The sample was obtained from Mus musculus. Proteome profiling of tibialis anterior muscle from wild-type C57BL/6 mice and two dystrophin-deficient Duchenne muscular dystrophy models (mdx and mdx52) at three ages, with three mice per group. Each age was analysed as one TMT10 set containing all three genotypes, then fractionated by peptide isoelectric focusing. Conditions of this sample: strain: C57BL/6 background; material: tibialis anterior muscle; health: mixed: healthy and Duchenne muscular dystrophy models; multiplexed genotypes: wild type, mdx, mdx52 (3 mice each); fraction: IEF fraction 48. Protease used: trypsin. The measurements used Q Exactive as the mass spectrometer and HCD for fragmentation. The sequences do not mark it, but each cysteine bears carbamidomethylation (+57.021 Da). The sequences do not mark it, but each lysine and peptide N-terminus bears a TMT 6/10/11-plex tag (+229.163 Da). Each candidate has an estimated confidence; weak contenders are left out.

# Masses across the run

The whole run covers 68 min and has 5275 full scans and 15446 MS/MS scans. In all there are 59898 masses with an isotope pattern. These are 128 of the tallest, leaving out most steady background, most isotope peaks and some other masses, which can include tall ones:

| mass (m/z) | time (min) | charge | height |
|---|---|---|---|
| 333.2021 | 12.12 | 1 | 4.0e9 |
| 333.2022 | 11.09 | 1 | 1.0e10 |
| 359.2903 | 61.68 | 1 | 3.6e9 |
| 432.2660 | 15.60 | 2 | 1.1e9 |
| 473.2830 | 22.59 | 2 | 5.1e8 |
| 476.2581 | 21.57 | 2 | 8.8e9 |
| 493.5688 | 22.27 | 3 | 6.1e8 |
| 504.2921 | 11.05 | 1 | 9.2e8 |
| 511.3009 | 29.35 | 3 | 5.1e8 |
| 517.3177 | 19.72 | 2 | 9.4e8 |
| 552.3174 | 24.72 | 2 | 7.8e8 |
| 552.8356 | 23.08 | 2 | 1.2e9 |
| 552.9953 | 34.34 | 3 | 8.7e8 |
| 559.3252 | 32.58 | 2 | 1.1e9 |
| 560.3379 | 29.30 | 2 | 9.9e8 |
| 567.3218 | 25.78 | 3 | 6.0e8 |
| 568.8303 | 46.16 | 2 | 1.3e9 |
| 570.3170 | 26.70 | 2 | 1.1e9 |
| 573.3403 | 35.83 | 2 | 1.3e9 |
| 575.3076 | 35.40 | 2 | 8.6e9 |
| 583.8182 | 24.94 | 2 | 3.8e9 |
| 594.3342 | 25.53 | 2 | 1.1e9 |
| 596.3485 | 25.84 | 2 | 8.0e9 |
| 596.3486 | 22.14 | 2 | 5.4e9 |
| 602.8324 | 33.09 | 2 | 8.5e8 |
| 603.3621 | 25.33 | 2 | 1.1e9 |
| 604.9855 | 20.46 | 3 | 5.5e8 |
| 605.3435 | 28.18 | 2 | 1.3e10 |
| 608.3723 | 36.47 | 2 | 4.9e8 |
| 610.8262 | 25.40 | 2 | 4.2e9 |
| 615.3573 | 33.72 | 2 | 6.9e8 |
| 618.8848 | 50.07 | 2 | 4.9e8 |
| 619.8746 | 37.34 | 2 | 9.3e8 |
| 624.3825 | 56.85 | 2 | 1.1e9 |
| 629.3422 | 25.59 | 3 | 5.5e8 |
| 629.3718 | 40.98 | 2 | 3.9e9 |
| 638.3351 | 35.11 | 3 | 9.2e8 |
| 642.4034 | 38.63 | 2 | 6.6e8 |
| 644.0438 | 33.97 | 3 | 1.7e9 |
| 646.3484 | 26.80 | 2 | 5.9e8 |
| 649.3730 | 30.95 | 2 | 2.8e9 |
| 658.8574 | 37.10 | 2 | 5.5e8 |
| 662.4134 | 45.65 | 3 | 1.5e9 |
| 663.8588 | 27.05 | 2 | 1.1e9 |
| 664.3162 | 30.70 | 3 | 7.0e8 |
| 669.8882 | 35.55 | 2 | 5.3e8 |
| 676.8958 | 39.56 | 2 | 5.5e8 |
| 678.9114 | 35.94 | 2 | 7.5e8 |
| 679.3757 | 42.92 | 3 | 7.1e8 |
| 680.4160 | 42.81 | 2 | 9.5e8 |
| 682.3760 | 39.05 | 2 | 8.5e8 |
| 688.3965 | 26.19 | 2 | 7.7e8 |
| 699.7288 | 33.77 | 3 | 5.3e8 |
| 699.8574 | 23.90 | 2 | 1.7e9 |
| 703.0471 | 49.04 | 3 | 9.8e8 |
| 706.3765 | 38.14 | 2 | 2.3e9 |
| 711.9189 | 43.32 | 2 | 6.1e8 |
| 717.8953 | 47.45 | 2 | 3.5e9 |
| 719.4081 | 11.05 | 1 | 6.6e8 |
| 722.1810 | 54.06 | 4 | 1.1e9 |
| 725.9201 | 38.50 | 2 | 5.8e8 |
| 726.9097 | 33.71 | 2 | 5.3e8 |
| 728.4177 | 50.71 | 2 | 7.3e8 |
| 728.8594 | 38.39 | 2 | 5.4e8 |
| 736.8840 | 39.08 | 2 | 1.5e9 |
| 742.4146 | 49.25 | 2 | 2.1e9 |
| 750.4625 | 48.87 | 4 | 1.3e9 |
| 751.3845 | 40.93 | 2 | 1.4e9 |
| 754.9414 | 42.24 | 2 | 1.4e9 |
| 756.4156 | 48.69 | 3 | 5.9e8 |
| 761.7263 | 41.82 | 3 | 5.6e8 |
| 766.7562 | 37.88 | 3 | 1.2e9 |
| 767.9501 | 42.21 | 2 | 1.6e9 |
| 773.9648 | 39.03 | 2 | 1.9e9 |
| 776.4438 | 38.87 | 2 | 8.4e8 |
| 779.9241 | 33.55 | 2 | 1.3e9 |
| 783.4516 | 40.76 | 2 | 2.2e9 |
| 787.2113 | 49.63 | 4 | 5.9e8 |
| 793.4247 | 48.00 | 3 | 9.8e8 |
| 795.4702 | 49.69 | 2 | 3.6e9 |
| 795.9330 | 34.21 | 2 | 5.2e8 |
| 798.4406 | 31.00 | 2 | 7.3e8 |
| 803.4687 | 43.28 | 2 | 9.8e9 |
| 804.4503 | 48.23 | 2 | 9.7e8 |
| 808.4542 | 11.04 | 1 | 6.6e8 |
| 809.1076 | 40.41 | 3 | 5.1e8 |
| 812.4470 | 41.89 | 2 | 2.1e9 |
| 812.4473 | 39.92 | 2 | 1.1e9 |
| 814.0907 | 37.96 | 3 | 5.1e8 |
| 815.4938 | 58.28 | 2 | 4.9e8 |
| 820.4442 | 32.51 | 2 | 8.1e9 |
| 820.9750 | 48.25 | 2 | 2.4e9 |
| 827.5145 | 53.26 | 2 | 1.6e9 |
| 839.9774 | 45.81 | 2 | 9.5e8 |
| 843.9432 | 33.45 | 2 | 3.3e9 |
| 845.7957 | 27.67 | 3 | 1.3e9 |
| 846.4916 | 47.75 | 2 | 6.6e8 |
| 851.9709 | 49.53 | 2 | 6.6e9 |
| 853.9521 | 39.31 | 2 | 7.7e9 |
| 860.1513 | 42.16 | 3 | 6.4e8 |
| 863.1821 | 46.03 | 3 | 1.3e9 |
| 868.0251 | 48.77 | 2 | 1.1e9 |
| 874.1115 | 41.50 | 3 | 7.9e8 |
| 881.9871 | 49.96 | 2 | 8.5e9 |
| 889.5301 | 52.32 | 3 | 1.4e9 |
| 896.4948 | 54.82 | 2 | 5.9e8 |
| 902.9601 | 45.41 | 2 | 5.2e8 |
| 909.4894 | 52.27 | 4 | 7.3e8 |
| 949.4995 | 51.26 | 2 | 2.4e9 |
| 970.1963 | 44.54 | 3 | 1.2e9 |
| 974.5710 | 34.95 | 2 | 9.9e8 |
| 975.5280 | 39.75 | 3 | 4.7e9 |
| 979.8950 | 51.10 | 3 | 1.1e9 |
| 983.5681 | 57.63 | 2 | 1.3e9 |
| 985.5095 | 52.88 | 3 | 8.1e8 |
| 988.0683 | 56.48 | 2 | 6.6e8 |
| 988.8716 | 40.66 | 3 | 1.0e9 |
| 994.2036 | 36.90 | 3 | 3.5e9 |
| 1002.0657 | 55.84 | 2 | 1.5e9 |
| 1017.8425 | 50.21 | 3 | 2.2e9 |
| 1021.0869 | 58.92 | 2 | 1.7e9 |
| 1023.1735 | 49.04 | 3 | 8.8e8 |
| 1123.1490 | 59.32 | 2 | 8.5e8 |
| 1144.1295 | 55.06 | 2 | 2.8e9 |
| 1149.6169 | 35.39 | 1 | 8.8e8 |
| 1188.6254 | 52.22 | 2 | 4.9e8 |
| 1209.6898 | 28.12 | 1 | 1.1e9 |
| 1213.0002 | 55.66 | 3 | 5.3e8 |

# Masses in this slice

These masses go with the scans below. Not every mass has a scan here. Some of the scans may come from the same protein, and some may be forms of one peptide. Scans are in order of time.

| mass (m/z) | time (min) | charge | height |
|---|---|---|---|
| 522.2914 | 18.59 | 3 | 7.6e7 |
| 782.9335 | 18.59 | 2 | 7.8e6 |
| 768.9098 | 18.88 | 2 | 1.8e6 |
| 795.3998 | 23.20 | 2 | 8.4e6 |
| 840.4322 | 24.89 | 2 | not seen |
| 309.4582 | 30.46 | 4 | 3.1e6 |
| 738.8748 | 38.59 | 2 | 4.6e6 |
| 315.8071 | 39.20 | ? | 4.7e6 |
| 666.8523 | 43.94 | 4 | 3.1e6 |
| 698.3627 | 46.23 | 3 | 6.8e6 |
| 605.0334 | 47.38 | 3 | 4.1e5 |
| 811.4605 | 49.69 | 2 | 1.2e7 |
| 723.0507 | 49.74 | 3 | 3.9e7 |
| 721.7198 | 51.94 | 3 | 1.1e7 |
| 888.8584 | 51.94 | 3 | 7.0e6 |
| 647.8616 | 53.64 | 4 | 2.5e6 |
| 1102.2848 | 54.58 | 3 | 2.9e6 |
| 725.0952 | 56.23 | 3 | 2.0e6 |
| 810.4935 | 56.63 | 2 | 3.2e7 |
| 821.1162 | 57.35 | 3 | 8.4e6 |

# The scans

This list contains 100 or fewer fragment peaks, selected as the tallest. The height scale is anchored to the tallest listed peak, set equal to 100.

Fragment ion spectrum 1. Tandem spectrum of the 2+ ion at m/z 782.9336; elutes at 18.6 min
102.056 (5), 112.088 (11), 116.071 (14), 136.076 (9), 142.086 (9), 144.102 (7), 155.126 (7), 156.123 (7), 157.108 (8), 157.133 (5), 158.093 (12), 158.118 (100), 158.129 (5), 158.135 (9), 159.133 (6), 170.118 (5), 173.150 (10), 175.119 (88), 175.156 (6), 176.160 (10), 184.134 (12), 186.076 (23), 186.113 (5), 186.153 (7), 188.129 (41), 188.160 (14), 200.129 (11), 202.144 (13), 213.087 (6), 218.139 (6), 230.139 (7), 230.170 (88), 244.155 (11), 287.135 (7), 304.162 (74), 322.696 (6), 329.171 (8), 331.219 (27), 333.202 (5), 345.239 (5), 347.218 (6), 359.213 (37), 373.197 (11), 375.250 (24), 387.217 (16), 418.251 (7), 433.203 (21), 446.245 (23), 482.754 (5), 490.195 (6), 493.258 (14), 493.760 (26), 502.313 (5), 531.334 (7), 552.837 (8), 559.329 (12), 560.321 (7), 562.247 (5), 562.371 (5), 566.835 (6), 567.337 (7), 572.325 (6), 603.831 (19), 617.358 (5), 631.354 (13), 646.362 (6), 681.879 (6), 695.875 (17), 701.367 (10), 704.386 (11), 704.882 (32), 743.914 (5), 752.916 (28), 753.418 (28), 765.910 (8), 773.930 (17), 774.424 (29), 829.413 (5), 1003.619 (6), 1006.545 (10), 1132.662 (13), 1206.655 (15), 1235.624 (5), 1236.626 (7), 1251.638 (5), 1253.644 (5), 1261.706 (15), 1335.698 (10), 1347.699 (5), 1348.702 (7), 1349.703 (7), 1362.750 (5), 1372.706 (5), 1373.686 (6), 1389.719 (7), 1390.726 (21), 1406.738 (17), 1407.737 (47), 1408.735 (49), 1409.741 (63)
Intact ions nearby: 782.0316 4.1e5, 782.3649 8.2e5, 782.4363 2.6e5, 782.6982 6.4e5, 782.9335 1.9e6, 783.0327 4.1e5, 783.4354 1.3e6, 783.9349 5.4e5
Rank 1: ESLSKEEER
Probability correct: 0.99
What each peak is: 102.06: immonium E | 112.09: immonium R-NH3 | 157.11: y(1)-H2O | 158.09: y(1)-NH3 | 175.12: y(1) | 230.17: cleaved tag | 287.14: y(2)-NH3 | 304.16: y(2) | 331.22: a(1) | 359.21: b(1) | 418.25: a(2) | 433.20: y(3) | 446.25: b(2) | 502.31: b(5)++ | 531.33: a(3) | 559.33: b(3) | 562.25: y(4) | 566.84: b(6)++ | 567.34: b(6)++ 13C | 603.83: y(8)++ | 631.35: b(7)++ | 646.36: b(4) | 695.88: b(8)++ | 773.93: precursor-H2O++ | 774.42: precursor-NH3++ | 1003.62: b(5) | 1006.55: y(6) | 1132.66: b(6) | 1206.66: y(8) | 1261.71: b(7)

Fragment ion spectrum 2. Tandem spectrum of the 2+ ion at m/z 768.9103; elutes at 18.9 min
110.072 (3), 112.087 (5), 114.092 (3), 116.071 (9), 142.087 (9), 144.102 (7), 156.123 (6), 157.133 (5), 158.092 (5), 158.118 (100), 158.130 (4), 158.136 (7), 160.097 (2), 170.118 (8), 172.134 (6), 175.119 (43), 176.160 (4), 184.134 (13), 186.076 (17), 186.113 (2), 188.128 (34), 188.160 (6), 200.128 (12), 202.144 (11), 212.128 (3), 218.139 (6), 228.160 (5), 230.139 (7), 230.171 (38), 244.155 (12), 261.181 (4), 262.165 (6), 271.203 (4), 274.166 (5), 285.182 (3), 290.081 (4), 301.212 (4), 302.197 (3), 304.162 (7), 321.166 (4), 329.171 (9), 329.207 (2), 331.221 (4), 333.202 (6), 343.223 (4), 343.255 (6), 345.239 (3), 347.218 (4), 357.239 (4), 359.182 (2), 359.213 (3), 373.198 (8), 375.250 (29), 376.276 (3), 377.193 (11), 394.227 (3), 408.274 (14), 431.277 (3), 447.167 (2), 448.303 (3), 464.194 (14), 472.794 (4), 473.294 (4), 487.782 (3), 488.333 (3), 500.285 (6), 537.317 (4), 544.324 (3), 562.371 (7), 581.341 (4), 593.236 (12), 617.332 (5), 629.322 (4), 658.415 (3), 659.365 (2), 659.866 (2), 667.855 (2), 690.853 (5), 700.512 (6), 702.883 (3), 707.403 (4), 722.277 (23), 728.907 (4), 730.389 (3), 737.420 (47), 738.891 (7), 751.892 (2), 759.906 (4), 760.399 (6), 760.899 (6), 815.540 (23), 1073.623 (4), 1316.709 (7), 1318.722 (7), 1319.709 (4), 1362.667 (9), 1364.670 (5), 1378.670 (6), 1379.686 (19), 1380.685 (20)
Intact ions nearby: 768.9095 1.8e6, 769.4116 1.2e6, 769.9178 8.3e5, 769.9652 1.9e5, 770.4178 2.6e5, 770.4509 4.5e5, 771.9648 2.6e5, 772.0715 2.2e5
Rank 1: LKDEECER
Probability correct: 0.99
What each peak is: 112.09: immonium R-NH3 | 158.09: y(1)-NH3 | 175.12: y(1) | 230.17: cleaved tag | 304.16: y(2) | 343.26: b(1) | 447.17: y(3)-NH3 | 464.19: y(3) | 472.79: b(4)++ | 473.29: b(4)++ 13C | 537.32: b(5)++ | 593.24: y(4) | 617.33: b(6)++ | 700.51: b(2) | 722.28: y(5) | 759.91: precursor-H2O++ | 760.40: precursor-NH3++ | 760.90: precursor-NH3++ 13C | 815.54: b(3) | 1073.62: b(5)

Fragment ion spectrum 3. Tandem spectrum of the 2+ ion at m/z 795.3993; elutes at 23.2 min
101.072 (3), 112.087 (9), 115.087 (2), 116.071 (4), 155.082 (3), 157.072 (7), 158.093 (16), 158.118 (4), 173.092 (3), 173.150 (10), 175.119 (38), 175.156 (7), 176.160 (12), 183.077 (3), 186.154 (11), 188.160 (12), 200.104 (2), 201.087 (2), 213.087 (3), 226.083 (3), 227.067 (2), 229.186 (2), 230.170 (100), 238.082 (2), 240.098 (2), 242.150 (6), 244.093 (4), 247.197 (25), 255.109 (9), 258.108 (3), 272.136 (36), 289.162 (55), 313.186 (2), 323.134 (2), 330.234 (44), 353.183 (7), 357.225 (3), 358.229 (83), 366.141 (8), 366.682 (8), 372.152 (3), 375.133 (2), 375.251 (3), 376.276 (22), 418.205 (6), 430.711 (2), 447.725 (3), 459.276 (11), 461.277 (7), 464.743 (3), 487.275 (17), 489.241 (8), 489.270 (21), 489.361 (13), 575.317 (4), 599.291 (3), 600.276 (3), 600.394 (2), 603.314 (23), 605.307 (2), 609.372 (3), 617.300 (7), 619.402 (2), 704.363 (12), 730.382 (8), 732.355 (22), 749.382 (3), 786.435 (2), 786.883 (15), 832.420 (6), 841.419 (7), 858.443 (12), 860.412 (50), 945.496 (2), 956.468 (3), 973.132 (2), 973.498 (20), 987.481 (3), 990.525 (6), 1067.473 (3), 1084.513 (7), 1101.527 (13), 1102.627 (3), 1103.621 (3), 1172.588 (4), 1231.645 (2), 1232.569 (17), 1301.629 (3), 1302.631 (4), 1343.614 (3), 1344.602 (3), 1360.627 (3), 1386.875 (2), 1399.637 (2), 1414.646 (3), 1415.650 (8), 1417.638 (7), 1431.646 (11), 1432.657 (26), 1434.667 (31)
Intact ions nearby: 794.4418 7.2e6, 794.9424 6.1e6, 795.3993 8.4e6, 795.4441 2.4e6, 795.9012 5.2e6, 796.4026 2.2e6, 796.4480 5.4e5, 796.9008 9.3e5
Rank 1: QMNEQLQAENR
Probability correct: 0.99
What each peak is: 101.07: immonium Q | 112.09: immonium R-NH3 | 158.09: y(1)-NH3 | 173.09: int. AE-CO | 175.12: y(1) | 183.08: int. AE-H2O | 200.10: int. QA | 201.09: int. AE | 226.08: int. NE-H2O | 230.17: cleaved tag | 240.10: int. EQ-H2O | 242.15: int. QL | 244.09: int. NE | 258.11: int. EQ | 272.14: y(2)-NH3 | 289.16: y(2) | 313.19: int. LQA | 330.23: a(1) | 358.23: b(1) | 372.15: int. NEQ | 375.13: int. MNE | 418.21: y(3) | 461.28: a(2) | 489.24: y(4) | 489.27: b(2) | 575.32: a(3) | 599.29: y(5)-H2O | 600.28: y(5)-NH3 | 603.31: b(3) | 617.30: y(5) | 704.36: a(4) | 730.38: y(6) | 732.36: b(4) | 786.88: precursor-NH3++ | 832.42: a(5) | 841.42: y(7)-NH3 | 858.44: y(7) | 860.41: b(5) | 956.47: b(6)-NH3 | 973.50: b(6) | 987.48: y(8) | 1101.53: y(9) | 1172.59: b(8) | 1232.57: y(10) | 1301.63: b(9) | 1302.63: b(9) 13C

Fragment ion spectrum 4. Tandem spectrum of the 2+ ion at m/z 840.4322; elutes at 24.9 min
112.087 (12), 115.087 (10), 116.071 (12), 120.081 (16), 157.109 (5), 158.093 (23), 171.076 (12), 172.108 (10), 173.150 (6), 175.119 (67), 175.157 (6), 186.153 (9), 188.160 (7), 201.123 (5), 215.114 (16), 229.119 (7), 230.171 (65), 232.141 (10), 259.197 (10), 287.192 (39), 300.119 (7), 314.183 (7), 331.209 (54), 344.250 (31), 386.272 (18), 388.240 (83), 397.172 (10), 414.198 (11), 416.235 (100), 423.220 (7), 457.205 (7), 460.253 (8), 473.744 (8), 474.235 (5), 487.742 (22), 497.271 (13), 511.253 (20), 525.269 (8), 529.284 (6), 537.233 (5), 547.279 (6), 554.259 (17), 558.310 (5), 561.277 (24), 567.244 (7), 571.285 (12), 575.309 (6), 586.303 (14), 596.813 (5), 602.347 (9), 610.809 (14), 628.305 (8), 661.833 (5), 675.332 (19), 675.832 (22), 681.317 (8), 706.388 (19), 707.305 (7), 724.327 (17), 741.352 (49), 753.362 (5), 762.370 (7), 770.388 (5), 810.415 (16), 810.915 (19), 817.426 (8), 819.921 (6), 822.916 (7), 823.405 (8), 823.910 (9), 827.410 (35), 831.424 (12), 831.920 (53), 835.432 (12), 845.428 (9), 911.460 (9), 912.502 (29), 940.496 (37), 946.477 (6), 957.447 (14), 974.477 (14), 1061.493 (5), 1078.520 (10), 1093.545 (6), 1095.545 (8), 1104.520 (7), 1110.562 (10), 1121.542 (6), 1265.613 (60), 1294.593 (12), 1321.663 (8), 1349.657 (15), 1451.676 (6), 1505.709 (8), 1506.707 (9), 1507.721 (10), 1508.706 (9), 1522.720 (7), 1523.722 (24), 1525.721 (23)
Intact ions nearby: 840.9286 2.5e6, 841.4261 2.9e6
Rank 1: RSENEEFVEVGR
Probability correct: 0.99
What each peak is: 112.09: immonium R-NH3 | 120.08: immonium F | 157.11: y(1)-H2O | 158.09: y(1)-NH3 | 175.12: y(1) | 215.11: y(2)-NH3 | 230.17: cleaved tag | 232.14: y(2) | 314.18: y(3)-NH3 | 331.21: y(3) | 386.27: b(1) | 460.25: y(4) | 487.74: b(6)++ | 561.28: b(7)++ | 602.35: b(3) | 610.81: b(8)++ | 675.33: b(9)++ | 675.83: b(9)++ 13C | 706.39: y(6) | 817.43: y(7)-H2O | 831.42: precursor-H2O++ | 831.92: precursor-NH3++ | 835.43: y(7) | 845.43: b(5) | 946.48: a(6) | 957.45: b(6)-NH3 | 974.48: b(6) | 1061.49: y(9)-NH3 | 1078.52: y(9) | 1093.55: a(7) | 1104.52: b(7)-NH3 | 1121.54: b(7) | 1294.59: y(11) | 1321.66: a(9) | 1349.66: b(9)

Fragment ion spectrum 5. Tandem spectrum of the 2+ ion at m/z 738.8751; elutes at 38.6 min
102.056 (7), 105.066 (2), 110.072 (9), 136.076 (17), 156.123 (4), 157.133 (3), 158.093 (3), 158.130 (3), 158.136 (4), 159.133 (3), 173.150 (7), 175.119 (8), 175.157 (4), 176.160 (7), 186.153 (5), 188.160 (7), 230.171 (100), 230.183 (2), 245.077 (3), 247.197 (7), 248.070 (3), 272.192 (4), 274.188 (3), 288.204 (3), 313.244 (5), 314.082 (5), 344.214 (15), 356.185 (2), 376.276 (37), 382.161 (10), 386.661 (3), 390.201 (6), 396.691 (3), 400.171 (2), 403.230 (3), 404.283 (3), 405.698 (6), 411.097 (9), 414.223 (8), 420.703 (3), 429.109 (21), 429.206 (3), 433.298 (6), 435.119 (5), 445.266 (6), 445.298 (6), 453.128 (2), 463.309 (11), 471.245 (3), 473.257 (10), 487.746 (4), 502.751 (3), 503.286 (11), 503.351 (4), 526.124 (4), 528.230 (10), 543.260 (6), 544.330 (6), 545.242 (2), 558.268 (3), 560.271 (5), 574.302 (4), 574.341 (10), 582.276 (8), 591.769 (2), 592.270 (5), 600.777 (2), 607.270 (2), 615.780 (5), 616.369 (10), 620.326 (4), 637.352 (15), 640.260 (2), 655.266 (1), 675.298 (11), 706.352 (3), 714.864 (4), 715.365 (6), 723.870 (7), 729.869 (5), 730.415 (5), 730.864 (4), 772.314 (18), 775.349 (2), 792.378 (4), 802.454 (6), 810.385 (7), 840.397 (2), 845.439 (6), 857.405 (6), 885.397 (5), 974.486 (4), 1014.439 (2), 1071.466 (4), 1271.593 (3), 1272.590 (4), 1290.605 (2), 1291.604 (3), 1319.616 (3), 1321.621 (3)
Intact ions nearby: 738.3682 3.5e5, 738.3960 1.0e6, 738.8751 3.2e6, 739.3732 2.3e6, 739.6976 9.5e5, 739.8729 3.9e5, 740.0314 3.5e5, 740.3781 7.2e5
Rank 1: no reliable match

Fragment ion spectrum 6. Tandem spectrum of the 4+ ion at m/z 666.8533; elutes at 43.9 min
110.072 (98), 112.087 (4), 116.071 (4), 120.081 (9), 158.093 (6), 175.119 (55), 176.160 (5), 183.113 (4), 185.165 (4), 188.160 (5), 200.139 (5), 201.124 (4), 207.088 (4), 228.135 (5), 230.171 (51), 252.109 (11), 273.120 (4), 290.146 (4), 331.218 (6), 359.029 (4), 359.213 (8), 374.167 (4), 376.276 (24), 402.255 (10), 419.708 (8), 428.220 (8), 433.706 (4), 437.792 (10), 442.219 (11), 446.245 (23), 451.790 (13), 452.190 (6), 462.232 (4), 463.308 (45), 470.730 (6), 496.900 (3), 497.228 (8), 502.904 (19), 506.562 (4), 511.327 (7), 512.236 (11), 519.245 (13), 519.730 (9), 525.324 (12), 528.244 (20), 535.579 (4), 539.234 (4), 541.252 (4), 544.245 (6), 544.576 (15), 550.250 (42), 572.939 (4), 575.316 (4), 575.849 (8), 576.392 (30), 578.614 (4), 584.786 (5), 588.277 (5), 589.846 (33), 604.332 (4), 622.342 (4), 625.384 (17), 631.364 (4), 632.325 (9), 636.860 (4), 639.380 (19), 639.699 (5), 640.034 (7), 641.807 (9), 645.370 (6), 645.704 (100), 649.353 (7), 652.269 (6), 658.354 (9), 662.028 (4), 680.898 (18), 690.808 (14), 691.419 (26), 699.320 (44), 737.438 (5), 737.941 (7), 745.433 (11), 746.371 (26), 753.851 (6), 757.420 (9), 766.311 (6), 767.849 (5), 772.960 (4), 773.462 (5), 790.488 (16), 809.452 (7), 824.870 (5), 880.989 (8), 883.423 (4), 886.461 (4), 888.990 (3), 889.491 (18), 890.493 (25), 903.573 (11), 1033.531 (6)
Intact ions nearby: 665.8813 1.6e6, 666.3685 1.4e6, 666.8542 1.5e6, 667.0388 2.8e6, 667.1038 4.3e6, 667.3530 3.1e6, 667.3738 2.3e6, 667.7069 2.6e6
Rank 1: ECINHGDLNDHNILVDLSK
Probability correct: 0.99
What each peak is: 110.07: immonium H | 183.11: int. LS-H2O | 200.14: int. IN-CO | 201.12: int. LS | 228.14: int. IN | 230.17: cleaved tag | 252.11: int. NH | 331.22: a(1) | 359.21: b(1) | 376.28: y(1) | 433.71: b(5)-NH3++ | 442.22: b(5)++ | 463.31: y(2) | 470.73: b(6)++ | 512.24: b(11)+++ | 519.25: b(2) | 519.73: b(7)-NH3++ | 528.24: b(7)++ | 550.25: b(12)+++ | 576.39: y(3) | 584.79: b(8)++ | 604.33: a(3) | 625.38: y(9)-H2O++ | 632.33: b(3) | 641.81: b(9)++ | 690.81: b(10)-NH3++ | 691.42: y(4) | 699.32: b(10)++ | 746.37: b(4) | 767.85: b(11)++ | 773.46: y(5)-NH3 | 790.49: y(5) | 824.87: b(12)++ | 883.42: b(5) | 903.57: y(6)

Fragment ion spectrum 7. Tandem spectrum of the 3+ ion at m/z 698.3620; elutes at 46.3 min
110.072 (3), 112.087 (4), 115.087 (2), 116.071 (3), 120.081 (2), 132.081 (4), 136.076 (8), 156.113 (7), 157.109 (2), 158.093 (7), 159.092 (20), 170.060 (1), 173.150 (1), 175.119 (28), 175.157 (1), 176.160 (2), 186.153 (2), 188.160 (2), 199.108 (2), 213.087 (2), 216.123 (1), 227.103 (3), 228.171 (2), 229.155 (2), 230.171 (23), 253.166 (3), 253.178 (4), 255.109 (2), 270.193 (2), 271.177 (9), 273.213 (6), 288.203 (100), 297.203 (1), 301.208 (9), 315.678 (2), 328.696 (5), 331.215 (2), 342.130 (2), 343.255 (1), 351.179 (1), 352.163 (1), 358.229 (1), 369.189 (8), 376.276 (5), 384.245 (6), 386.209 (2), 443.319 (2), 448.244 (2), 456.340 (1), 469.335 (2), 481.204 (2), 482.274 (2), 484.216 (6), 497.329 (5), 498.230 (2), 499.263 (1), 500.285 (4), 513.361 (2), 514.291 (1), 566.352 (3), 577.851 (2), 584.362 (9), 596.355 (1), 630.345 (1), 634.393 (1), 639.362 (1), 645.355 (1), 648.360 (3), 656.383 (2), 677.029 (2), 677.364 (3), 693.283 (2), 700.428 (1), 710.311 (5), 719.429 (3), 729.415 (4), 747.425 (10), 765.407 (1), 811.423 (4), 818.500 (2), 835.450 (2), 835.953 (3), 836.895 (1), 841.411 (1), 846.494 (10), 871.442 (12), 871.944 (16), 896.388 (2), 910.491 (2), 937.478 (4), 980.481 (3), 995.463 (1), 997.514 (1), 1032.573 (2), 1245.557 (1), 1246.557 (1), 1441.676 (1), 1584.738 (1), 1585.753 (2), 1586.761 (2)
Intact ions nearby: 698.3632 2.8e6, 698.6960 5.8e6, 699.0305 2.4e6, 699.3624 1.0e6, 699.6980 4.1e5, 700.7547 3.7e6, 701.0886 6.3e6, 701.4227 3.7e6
Rank 1: AM(+15.99)LSYVWPEDRPDLR
Probability correct: 0.99
What each peak is: 112.09: immonium R-NH3 | 136.08: immonium Y | 157.11: y(1)-H2O | 158.09: y(1)-NH3 | 159.09: immonium W | 175.12: y(1) | 199.11: int. PE-CO | 213.09: int. PD | 227.10: int. PE | 230.17: cleaved tag | 270.19: y(2)-H2O | 271.18: y(2)-NH3 | 273.21: a(1) | 288.20: y(2) | 301.21: b(1) | 328.70: y(5)++ | 342.13: int. PED | 369.19: int. DRP | 384.25: b(2)-CH4SO | 386.21: y(6)++ | 448.24: b(2) | 482.27: y(4)-H2O | 484.22: int. DRPD | 497.33: b(3)-CH4SO | 498.23: int. PEDR | 500.29: y(4) | 584.36: b(4)-CH4SO | 630.35: b(4)-H2O | 639.36: y(5)-NH3 | 648.36: b(4) | 656.38: y(5) | 677.03: precursor-CH4SO+++ | 677.36: precursor-CH4SO+++ 13C | 710.31: int. PEDRPD | 747.43: b(5)-CH4SO | 811.42: b(5) | 846.49: b(6)-CH4SO | 910.49: b(6) | 980.48: y(8)-NH3 | 997.51: y(8) | 1032.57: b(7)-CH4SO

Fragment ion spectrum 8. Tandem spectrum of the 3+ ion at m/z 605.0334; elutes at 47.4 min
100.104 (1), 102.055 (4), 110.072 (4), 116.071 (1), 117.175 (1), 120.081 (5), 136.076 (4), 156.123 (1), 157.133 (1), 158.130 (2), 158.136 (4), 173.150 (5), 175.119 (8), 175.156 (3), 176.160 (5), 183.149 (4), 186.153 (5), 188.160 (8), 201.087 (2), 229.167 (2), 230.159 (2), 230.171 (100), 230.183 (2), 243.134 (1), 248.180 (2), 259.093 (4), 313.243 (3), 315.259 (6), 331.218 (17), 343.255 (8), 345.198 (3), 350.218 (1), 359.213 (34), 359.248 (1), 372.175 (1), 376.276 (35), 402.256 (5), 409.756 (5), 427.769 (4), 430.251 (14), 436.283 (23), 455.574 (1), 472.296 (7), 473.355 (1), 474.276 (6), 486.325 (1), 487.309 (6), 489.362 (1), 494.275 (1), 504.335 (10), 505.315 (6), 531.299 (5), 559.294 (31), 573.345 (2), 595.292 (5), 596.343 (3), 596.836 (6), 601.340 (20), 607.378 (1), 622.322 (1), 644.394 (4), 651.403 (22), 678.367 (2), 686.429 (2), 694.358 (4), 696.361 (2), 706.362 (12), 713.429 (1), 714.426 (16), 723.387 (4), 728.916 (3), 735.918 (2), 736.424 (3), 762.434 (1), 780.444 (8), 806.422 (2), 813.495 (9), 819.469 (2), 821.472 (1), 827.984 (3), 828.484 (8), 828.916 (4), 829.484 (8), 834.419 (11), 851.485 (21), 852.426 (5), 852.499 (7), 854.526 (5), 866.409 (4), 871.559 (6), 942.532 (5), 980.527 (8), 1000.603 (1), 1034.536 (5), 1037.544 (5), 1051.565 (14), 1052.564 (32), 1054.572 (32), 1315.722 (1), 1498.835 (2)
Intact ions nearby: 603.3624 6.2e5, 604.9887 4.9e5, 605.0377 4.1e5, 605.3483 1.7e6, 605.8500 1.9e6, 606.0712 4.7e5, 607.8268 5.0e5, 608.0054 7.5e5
Rank 1: IEEIVEPLREK
Probability correct: 0.99
What each peak is: 102.06: immonium E | 230.17: cleaved tag | 315.26: a(1) | 331.22: y(3)++ | 343.26: b(1) | 359.25: y(1)-NH3 | 372.18: int. EEI | 376.28: y(1) | 427.77: y(5)-NH3++ | 436.28: y(5)++ | 472.30: b(2) | 487.31: y(2)-H2O | 505.32: y(2) | 573.35: a(3) | 601.34: b(3) | 644.39: y(3)-NH3 | 686.43: a(4) | 714.43: b(4) | 735.92: y(10)++ | 813.50: b(5) | 854.53: y(5)-NH3 | 871.56: y(5) | 942.53: b(6) | 1000.60: y(6)

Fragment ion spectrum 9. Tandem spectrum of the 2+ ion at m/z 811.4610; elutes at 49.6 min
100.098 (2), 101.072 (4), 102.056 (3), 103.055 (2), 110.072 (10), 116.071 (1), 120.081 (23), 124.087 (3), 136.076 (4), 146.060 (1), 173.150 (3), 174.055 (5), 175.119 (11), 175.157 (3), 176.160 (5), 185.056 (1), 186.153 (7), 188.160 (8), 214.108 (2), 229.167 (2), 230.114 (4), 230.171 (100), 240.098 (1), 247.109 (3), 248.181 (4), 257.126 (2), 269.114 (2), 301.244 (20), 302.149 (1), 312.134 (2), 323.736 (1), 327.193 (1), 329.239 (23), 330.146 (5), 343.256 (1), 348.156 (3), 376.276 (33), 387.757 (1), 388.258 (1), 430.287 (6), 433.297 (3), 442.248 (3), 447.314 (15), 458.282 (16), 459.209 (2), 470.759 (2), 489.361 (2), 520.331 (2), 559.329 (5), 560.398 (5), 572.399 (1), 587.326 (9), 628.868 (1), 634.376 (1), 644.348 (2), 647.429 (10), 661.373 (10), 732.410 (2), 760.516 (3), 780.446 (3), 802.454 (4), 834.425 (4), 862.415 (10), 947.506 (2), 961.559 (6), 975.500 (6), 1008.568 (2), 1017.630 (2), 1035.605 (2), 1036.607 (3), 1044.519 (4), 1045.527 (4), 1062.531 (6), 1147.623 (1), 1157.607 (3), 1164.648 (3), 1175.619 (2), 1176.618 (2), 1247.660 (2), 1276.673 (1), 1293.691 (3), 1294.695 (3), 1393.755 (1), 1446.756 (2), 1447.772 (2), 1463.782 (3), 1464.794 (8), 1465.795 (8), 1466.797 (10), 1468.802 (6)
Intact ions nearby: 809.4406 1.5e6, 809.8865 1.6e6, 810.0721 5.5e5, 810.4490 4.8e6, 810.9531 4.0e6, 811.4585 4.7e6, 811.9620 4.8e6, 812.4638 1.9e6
Rank 1: VEEGW(+31.99)LSLAK
Probability correct: 0.90
What each peak is: 102.06: immonium E | 230.17: cleaved tag | 301.24: a(1) | 329.24: b(1) | 376.28: y(1) | 430.29: a(2) | 447.31: y(2) | 458.28: b(2) | 559.33: a(3) | 560.40: y(3) | 587.33: b(3) | 644.35: b(4) | 647.43: y(4) | 760.52: y(5) | 802.45: precursor-H2O++ | 834.43: a(5) | 862.42: b(5) | 947.51: a(6) | 961.56: y(6)-NH3 | 975.50: b(6) | 1035.61: y(7) | 1036.61: y(7) 13C | 1044.52: b(7)-H2O | 1045.53: b(7)-H2O 13C | 1062.53: b(7) | 1147.62: y(8)-NH3 | 1157.61: b(8)-H2O | 1164.65: y(8) | 1175.62: b(8) | 1176.62: b(8) 13C | 1276.67: y(9)-NH3 | 1293.69: y(9) | 1294.70: y(9) 13C

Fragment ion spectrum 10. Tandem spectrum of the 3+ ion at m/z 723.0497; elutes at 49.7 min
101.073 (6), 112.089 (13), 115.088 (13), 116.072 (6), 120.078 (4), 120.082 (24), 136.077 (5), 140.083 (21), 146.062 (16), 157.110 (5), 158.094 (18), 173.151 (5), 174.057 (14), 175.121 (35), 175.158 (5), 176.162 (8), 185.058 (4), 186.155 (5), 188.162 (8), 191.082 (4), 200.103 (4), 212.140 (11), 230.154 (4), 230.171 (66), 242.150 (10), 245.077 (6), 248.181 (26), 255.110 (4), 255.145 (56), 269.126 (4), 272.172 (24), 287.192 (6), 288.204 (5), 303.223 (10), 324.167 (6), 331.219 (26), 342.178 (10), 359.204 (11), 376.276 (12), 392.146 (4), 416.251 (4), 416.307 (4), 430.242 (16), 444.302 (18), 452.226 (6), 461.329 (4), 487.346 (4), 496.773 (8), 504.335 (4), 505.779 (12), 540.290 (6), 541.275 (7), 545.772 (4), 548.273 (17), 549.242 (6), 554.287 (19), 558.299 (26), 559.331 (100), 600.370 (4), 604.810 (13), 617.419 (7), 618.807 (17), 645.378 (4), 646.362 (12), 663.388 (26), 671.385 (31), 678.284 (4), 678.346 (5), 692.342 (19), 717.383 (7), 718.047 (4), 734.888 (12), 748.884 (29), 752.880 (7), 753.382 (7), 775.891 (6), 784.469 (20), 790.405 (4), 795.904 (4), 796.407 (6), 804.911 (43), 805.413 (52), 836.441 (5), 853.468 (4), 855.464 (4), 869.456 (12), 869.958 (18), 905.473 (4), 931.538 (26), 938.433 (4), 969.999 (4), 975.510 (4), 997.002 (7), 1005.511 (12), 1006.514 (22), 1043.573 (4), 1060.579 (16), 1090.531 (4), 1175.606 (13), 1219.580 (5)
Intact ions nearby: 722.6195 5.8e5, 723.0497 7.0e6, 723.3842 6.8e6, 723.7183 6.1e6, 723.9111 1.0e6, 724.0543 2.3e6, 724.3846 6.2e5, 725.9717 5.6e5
Rank 1: TLDSW(+3.99)RDEFLIQASPR
Probability correct: 0.90
What each peak is: 101.07: immonium Q | 112.09: immonium R-NH3 | 120.08: immonium F | 157.11: y(1)-H2O | 158.09: y(1)-NH3 | 175.12: y(1) | 200.10: int. QA | 230.17: cleaved tag | 242.15: int. IQ | 245.08: int. DE | 255.15: y(2)-NH3 | 272.17: y(2) | 303.22: a(1) | 331.22: b(1) | 342.18: y(3)-NH3 | 359.20: y(3) | 392.15: int. DEF | 416.31: a(2) | 430.24: y(4) | 444.30: b(2) | 496.77: b(6)++ | 540.29: y(5)-H2O | 541.28: y(5)-NH3 | 545.77: b(7)-NH3++ | 549.24: int. DSW(+3.99)R | 554.29: b(7)++ | 558.30: y(5) | 559.33: b(3) | 618.81: b(8)++ | 646.36: b(4) | 671.39: y(6) | 692.34: b(9)++ | 748.88: b(10)++ | 752.88: y(12)-NH3++ | 753.38: y(12)-NH3++ 13C | 784.47: y(7) | 795.90: y(13)-H2O++ | 796.41: y(13)-H2O++ 13C | 804.91: y(13)++ | 805.41: y(13)++ 13C | 836.44: b(5) | 869.46: b(12)++ | 869.96: b(12)++ 13C | 931.54: y(8) | 975.51: b(6)-NH3 | 1060.58: y(9) | 1090.53: b(7)-NH3 | 1175.61: y(10) | 1219.58: b(8)-NH3

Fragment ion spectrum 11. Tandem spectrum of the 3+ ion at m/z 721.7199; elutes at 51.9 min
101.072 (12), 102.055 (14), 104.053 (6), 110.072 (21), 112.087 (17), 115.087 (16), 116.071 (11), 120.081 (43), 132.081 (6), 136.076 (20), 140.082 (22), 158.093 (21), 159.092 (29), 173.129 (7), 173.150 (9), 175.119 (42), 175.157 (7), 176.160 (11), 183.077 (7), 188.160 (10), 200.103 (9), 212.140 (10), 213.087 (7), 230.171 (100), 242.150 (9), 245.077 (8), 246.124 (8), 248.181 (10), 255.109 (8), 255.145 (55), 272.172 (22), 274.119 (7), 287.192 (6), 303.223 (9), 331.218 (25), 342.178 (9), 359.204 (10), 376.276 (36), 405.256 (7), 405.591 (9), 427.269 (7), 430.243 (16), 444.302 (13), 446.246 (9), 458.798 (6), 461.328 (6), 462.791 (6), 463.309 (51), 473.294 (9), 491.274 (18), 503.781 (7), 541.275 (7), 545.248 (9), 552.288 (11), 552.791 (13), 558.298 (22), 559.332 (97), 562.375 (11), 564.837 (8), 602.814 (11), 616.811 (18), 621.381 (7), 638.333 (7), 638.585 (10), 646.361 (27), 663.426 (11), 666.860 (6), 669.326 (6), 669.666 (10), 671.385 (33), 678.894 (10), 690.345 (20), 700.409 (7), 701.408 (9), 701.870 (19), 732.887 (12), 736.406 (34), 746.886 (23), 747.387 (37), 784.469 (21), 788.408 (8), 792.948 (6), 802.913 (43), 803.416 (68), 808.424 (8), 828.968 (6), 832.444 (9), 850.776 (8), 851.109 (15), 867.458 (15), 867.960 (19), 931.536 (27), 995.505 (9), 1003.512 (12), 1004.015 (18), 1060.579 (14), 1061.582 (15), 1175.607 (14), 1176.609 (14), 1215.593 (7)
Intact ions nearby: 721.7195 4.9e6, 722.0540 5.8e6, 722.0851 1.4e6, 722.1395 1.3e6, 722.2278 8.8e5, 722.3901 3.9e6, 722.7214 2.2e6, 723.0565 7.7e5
Relative to scan 10, the neutral mass is about 3.99 Da lighter. Shared peaks include scan 10's y(3), y(4), y(5), y(6), y(7), y(8), y(9) and y(10). Shifted by that mass, divided by the ion's charge: that scan's b(5) to 832.44, b(7)++ to 552.29, b(8)++ to 616.81, b(9)++ to 690.35, b(10)++ to 746.89.
Rank 1: TLDSWRDEFLIQASPR
Probability correct: 0.99
What each peak is: 101.07: immonium Q | 102.06: immonium E | 112.09: immonium R-NH3 | 120.08: immonium F | 158.09: y(1)-NH3 | 159.09: immonium W | 175.12: y(1) | 200.10: int. QA | 230.17: cleaved tag | 242.15: int. IQ | 245.08: int. DE | 246.12: int. SW-CO | 255.15: y(2)-NH3 | 272.17: y(2) | 274.12: int. SW | 303.22: a(1) | 331.22: b(1) | 342.18: y(3)-NH3 | 359.20: y(3) | 430.24: y(4) | 444.30: b(2) | 541.28: y(5)-NH3 | 545.25: int. DSWR | 552.29: b(7)++ | 552.79: b(7)++ 13C | 558.30: y(5) | 559.33: b(3) | 616.81: b(8)++ | 646.36: b(4) | 671.39: y(6) | 690.35: b(9)++ | 746.89: b(10)++ | 747.39: b(10)++ 13C | 784.47: y(7) | 802.91: y(13)++ | 803.42: y(13)++ 13C | 832.44: b(5) | 867.46: b(12)++ | 867.96: b(12)++ 13C | 931.54: y(8) | 1060.58: y(9) | 1061.58: y(9) 13C | 1175.61: y(10) | 1176.61: y(10) 13C | 1215.59: b(8)-NH3

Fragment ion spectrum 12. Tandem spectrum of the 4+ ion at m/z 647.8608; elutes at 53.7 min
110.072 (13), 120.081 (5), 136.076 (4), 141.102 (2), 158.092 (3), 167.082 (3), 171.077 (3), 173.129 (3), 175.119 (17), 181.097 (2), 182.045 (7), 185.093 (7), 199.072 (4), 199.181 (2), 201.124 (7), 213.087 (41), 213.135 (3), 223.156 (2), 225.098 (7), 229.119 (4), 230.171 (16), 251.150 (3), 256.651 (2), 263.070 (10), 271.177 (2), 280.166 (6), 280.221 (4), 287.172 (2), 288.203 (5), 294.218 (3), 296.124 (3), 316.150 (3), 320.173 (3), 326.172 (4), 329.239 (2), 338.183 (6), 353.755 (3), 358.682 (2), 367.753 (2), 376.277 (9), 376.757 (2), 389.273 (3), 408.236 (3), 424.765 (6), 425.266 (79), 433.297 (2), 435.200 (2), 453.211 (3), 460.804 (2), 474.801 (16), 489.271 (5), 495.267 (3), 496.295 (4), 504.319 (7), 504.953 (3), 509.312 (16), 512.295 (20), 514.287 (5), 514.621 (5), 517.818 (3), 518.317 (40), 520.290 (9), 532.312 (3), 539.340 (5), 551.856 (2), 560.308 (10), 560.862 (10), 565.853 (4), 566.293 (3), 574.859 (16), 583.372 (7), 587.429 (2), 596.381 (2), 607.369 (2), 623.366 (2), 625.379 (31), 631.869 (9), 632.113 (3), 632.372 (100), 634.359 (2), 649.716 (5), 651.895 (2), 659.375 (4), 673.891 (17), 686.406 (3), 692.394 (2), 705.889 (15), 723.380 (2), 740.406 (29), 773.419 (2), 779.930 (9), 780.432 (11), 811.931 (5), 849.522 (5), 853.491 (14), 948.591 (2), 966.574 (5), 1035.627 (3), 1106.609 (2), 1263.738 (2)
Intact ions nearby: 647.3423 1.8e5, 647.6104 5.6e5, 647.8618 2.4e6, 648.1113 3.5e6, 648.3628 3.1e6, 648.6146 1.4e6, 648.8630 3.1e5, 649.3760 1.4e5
Rank 1: KFDVSIDM(+15.99)PDLLDISHLR
Probability correct: 0.99
What each peak is: 110.07: immonium H | 120.08: immonium F | 158.09: y(1)-NH3 | 173.13: int. SI-CO | 175.12: y(1) | 185.09: int. PD-CO | 201.12: int. SI | 213.09: int. PD | 213.14: y(3)++ | 223.16: int. HL-CO | 225.10: int. SH | 229.12: int. ID | 230.17: cleaved tag | 251.15: int. HL | 256.65: y(4)++ | 263.07: int. DM(+15.99) | 271.18: y(2)-NH3 | 288.20: y(2) | 294.22: b(1)++ | 316.15: int. SID | 320.17: int. ISH-H2O | 326.17: int. PDL | 338.18: int. ISH | 367.75: b(2)++ | 408.24: y(3)-NH3 | 425.27: y(3) | 453.21: int. DISH | 474.80: b(4)++ | 495.27: y(4)-NH3 | 509.31: b(5)-H2O++ | 512.30: y(4) | 518.32: b(5)++ | 565.85: b(6)-H2O++ | 574.86: b(6)++ | 587.43: b(1) | 607.37: y(5)-H2O | 623.37: b(7)-H2O++ | 625.38: y(5) | 632.37: b(7)++ | 705.89: b(8)++ | 723.38: y(6)-NH3 | 740.41: y(6) | 811.93: b(10)++ | 849.52: b(3) | 853.49: y(7) | 948.59: b(4) | 966.57: y(8) | 1035.63: b(5) | 1263.74: b(7)

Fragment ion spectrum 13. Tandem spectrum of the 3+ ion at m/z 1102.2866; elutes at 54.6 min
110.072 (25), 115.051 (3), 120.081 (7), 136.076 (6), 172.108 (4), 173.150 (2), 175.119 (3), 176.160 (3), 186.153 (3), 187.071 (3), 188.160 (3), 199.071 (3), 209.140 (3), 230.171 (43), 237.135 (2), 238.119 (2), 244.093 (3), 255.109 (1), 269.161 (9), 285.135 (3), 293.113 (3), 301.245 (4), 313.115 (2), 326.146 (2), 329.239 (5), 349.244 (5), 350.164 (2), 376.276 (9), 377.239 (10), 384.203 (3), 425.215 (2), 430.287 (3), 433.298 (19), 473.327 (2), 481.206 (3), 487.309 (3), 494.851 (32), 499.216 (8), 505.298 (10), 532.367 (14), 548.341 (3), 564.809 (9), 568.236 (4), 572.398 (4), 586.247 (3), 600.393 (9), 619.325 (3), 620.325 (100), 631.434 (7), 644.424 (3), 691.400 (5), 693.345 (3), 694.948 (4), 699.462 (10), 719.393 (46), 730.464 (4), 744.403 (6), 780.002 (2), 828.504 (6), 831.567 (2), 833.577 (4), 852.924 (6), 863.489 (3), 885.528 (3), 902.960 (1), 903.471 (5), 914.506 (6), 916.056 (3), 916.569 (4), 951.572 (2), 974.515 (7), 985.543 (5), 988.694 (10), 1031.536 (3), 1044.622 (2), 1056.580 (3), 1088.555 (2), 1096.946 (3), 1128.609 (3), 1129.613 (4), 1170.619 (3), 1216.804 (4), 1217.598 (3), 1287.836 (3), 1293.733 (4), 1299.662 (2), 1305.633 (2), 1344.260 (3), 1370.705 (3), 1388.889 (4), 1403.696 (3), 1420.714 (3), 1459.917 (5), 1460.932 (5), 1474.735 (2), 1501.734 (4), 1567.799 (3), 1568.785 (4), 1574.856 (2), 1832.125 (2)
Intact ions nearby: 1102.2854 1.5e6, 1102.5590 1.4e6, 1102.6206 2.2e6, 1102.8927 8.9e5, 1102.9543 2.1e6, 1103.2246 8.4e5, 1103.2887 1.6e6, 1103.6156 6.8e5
Rank 1: FQDVPSAGGESVAGGGTVATALDKVVGK
Probability correct: 0.99
What each peak is: 115.05: int. GG | 120.08: immonium F | 187.07: int. GE | 230.17: cleaved tag | 244.09: int. QD | 349.24: a(1) | 376.28: y(1) | 377.24: b(1) | 433.30: y(2) | 494.85: y(5)++ | 499.22: int. PSAGGE | 505.30: b(2) | 532.37: y(3) | 600.39: y(7)-NH3++ | 620.33: b(3) | 631.43: y(4) | 644.42: y(8)++ | 691.40: a(4) | 694.95: y(9)++ | 719.39: b(4) | 730.46: y(10)++ | 780.00: y(11)++ | 903.47: b(6) | 916.06: y(15)++ | 951.57: y(16)++ | 974.52: b(7) | 988.69: y(5) | 1031.54: b(8) | 1044.62: y(18)++ | 1088.56: b(9) | 1216.80: y(7) | 1217.60: b(10) | 1287.84: y(8) | 1293.73: y(24)++ | 1388.89: y(9) | 1403.70: b(12) | 1459.92: y(10) | 1460.93: y(10) 13C | 1474.74: b(13)

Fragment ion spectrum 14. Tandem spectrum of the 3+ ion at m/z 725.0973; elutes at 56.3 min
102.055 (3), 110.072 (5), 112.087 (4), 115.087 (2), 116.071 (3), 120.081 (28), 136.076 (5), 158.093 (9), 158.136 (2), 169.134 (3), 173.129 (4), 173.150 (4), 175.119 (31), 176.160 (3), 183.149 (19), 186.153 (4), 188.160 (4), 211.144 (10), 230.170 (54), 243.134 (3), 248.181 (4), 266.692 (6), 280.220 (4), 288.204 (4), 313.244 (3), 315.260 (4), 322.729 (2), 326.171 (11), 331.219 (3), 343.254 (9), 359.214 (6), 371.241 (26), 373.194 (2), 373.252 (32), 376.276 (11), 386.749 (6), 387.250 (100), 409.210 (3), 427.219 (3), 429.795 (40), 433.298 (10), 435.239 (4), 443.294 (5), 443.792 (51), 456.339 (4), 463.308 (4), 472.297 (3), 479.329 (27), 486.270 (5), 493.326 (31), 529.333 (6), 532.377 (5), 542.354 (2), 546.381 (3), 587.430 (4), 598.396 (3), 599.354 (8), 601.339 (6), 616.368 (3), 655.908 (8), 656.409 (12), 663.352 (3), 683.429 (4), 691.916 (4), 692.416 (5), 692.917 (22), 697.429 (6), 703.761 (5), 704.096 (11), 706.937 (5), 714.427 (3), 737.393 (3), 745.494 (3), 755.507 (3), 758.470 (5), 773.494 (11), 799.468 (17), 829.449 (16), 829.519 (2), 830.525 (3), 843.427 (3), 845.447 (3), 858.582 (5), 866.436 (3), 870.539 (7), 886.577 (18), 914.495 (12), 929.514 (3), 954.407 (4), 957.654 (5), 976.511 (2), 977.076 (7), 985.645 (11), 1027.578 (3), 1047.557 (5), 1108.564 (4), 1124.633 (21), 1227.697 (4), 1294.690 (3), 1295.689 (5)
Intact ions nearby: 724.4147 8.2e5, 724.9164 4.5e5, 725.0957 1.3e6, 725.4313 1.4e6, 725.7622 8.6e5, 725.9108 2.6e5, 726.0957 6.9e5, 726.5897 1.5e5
Rank 1: KGELVPLDTVLDM(+15.99)LR
Probability correct: 0.99
What each peak is: 102.06: immonium E | 112.09: immonium R-NH3 | 158.09: y(1)-NH3 | 175.12: y(1) | 230.17: cleaved tag | 288.20: y(2) | 322.73: b(2)++ | 326.17: int. PLD | 371.24: y(3)-CH4SO | 387.25: b(3)++ | 427.22: int. PLDT | 435.24: y(3) | 443.79: b(4)++ | 486.27: y(4)-CH4SO | 493.33: b(5)++ | 587.43: b(1) | 598.40: b(7)++ | 599.35: y(5)-CH4SO | 655.91: b(8)++ | 656.41: b(8)++ 13C | 663.35: y(5) | 697.43: b(9)-H2O++ | 703.76: precursor-CH4SO+++ | 704.10: precursor-CH4SO+++ 13C | 745.49: a(3) | 773.49: b(3) | 799.47: y(7)-CH4SO | 858.58: a(4) | 886.58: b(4) | 914.50: y(8)-CH4SO | 957.65: a(5) | 985.65: b(5) | 1027.58: y(9)-CH4SO | 1124.63: y(10)-CH4SO

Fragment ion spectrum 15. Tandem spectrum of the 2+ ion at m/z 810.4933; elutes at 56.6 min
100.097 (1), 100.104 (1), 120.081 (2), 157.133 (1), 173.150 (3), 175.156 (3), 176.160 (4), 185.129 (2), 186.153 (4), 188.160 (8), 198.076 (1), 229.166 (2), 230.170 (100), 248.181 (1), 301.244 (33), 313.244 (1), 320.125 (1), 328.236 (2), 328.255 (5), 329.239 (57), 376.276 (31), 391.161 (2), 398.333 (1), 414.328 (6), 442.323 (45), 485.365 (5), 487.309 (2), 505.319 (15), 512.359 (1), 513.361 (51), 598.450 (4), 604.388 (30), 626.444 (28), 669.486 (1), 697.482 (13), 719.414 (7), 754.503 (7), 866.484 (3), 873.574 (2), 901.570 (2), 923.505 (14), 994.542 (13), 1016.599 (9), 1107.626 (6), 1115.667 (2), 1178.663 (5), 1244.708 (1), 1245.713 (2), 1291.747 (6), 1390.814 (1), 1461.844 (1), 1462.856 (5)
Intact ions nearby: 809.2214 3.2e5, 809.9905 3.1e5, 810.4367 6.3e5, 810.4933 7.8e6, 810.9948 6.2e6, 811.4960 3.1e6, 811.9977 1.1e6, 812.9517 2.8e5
Rank 1: VLALAGFDVEK
Probability correct: 0.99
What each peak is: 120.08: immonium F | 157.13: int. LA-CO | 185.13: int. LA | 230.17: cleaved tag | 301.24: a(1) | 320.13: int. GFD | 329.24: b(1) | 376.28: y(1) | 391.16: int. AGFD | 414.33: a(2) | 442.32: b(2) | 485.37: a(3) | 487.31: y(2)-H2O | 505.32: y(2) | 513.36: b(3) | 598.45: a(4) | 604.39: y(3) | 626.44: b(4) | 669.49: a(5) | 697.48: b(5) | 719.41: y(4) | 754.50: b(6) | 866.48: y(5) | 873.57: a(7) | 901.57: b(7) | 923.51: y(6) | 994.54: y(7) | 1016.60: b(8) | 1107.63: y(8) | 1115.67: b(9) | 1178.66: y(9) | 1244.71: b(10) | 1245.71: b(10) 13C | 1291.75: y(10)

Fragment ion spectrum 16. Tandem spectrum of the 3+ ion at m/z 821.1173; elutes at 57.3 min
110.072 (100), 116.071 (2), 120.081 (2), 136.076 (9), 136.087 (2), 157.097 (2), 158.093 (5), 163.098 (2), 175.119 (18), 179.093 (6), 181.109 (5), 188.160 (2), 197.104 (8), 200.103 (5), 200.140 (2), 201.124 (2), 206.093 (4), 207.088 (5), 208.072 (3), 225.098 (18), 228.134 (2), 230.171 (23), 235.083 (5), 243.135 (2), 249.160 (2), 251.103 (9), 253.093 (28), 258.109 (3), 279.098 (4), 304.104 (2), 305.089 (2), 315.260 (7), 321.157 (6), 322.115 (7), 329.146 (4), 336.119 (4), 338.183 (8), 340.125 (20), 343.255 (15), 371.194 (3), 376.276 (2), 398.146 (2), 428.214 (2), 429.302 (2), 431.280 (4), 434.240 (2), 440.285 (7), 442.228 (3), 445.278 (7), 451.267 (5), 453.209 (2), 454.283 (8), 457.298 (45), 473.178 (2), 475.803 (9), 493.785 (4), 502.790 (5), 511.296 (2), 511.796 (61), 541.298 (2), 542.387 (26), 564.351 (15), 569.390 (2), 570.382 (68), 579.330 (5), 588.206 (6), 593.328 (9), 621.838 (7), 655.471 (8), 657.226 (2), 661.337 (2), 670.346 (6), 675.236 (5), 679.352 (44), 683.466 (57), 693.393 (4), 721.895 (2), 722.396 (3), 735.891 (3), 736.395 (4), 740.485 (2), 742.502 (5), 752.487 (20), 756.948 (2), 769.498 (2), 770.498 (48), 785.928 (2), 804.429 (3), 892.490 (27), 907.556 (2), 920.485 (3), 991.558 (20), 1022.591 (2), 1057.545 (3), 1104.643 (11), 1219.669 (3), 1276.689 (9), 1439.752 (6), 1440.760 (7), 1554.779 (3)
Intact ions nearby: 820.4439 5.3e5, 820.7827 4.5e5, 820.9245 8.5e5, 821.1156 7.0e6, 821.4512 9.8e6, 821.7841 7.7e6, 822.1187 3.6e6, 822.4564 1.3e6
Rank 1: INLLSHDYGDIVAQELLYR
Probability correct: 0.99
What each peak is: 110.07: immonium H | 136.08: immonium Y | 158.09: y(1)-NH3 | 175.12: y(1) | 197.10: int. SH-CO | 200.10: int. AQ | 200.14: int. NL-CO | 201.12: int. LS | 207.09: int. SH-H2O | 225.10: int. SH | 228.13: int. NL | 230.17: cleaved tag | 243.14: int. EL | 251.10: int. DY-CO | 253.09: int. HD | 258.11: int. QE | 279.10: int. DY | 315.26: a(1) | 321.16: y(2)-NH3 | 322.12: int. SHD-H2O | 329.15: int. AQE | 336.12: int. DYG | 338.18: y(2) | 340.13: int. SHD | 343.26: b(1) | 371.19: int. QEL | 428.21: int. VAQE | 429.30: a(2) | 434.24: y(3)-NH3 | 442.23: int. AQEL | 445.28: b(6)-H2O++ | 451.27: y(3) | 453.21: int. LSHD | 454.28: b(6)++ | 457.30: b(2) | 473.18: int. HDYG | 502.79: b(7)-H2O++ | 511.80: b(7)++ | 542.39: a(3) | 564.35: y(4) | 570.38: b(3) | 593.33: b(8)++ | 621.84: b(9)++ | 655.47: a(4) | 670.35: b(10)-H2O++ | 679.35: b(10)++ | 683.47: b(4) | 693.39: y(5) | 735.89: b(11)++ | 736.40: b(11)++ 13C | 742.50: a(5) | 752.49: b(5)-H2O | 770.50: b(5) | 804.43: y(6)-NH3 | 892.49: y(7) | 907.56: b(6) | 991.56: y(8) | 1022.59: b(7) | 1104.64: y(9) | 1219.67: y(10) | 1276.69: y(11) | 1439.75: y(12) | 1440.76: y(12) 13C | 1554.78: y(13)

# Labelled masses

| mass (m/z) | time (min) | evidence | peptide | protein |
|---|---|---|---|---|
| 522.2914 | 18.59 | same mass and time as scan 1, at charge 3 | ESLSKEEER | Abcb7 |
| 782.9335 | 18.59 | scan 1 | ESLSKEEER | Abcb7 |
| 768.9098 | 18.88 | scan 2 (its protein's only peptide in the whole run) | LKDEECER | Rab3il1 (rests on one peptide) |
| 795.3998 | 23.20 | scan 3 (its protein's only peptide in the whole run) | QMNEQLQAENR | Ppp1r12b (rests on one peptide) |
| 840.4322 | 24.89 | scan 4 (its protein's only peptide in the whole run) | RSENEEFVEVGR | Prkar1a (rests on one peptide) |
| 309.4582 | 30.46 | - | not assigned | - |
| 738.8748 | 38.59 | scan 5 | not assigned | - |
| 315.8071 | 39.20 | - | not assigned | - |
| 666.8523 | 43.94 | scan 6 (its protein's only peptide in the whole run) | ECINHGDLNDHNILVDLSK | Hykk (rests on one peptide) |
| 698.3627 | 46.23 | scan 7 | AM(+15.99)LSYVWPEDRPDLR | Abcb7 |
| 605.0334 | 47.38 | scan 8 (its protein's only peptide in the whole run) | IEEIVEPLREK | Uxs1 (rests on one peptide) |
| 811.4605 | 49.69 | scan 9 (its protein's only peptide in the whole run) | VEEGW(+31.99)LSLAK | Vma22 (rests on one peptide) |
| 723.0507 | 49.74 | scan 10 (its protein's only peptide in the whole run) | TLDSW(+3.99)RDEFLIQASPR | Rab7a (rests on one peptide) |
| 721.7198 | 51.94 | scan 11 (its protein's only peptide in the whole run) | TLDSWRDEFLIQASPR | Rab7a (rests on one peptide) |
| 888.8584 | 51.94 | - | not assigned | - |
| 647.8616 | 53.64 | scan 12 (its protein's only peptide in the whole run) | KFDVSIDM(+15.99)PDLLDISHLR | Usp13 (rests on one peptide) |
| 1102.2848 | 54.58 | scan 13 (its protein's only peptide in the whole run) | FQDVPSAGGESVAGGGTVATALDKVVGK | Cast (rests on one peptide) |
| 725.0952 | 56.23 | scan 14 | KGELVPLDTVLDM(+15.99)LR | Ak1 |
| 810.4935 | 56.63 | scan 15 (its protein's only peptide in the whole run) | VLALAGFDVEK | Lzic (rests on one peptide) |
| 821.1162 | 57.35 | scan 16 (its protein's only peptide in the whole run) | INLLSHDYGDIVAQELLYR | Mest (rests on one peptide) |

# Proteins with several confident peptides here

- Scans 1 and 7: 2 peptides of Iron-sulfur clusters transporter ABCB7, mitochondrial (Abcb7, Q61102). These scans cover residues 123-137 and 725-733 of its 752 residues.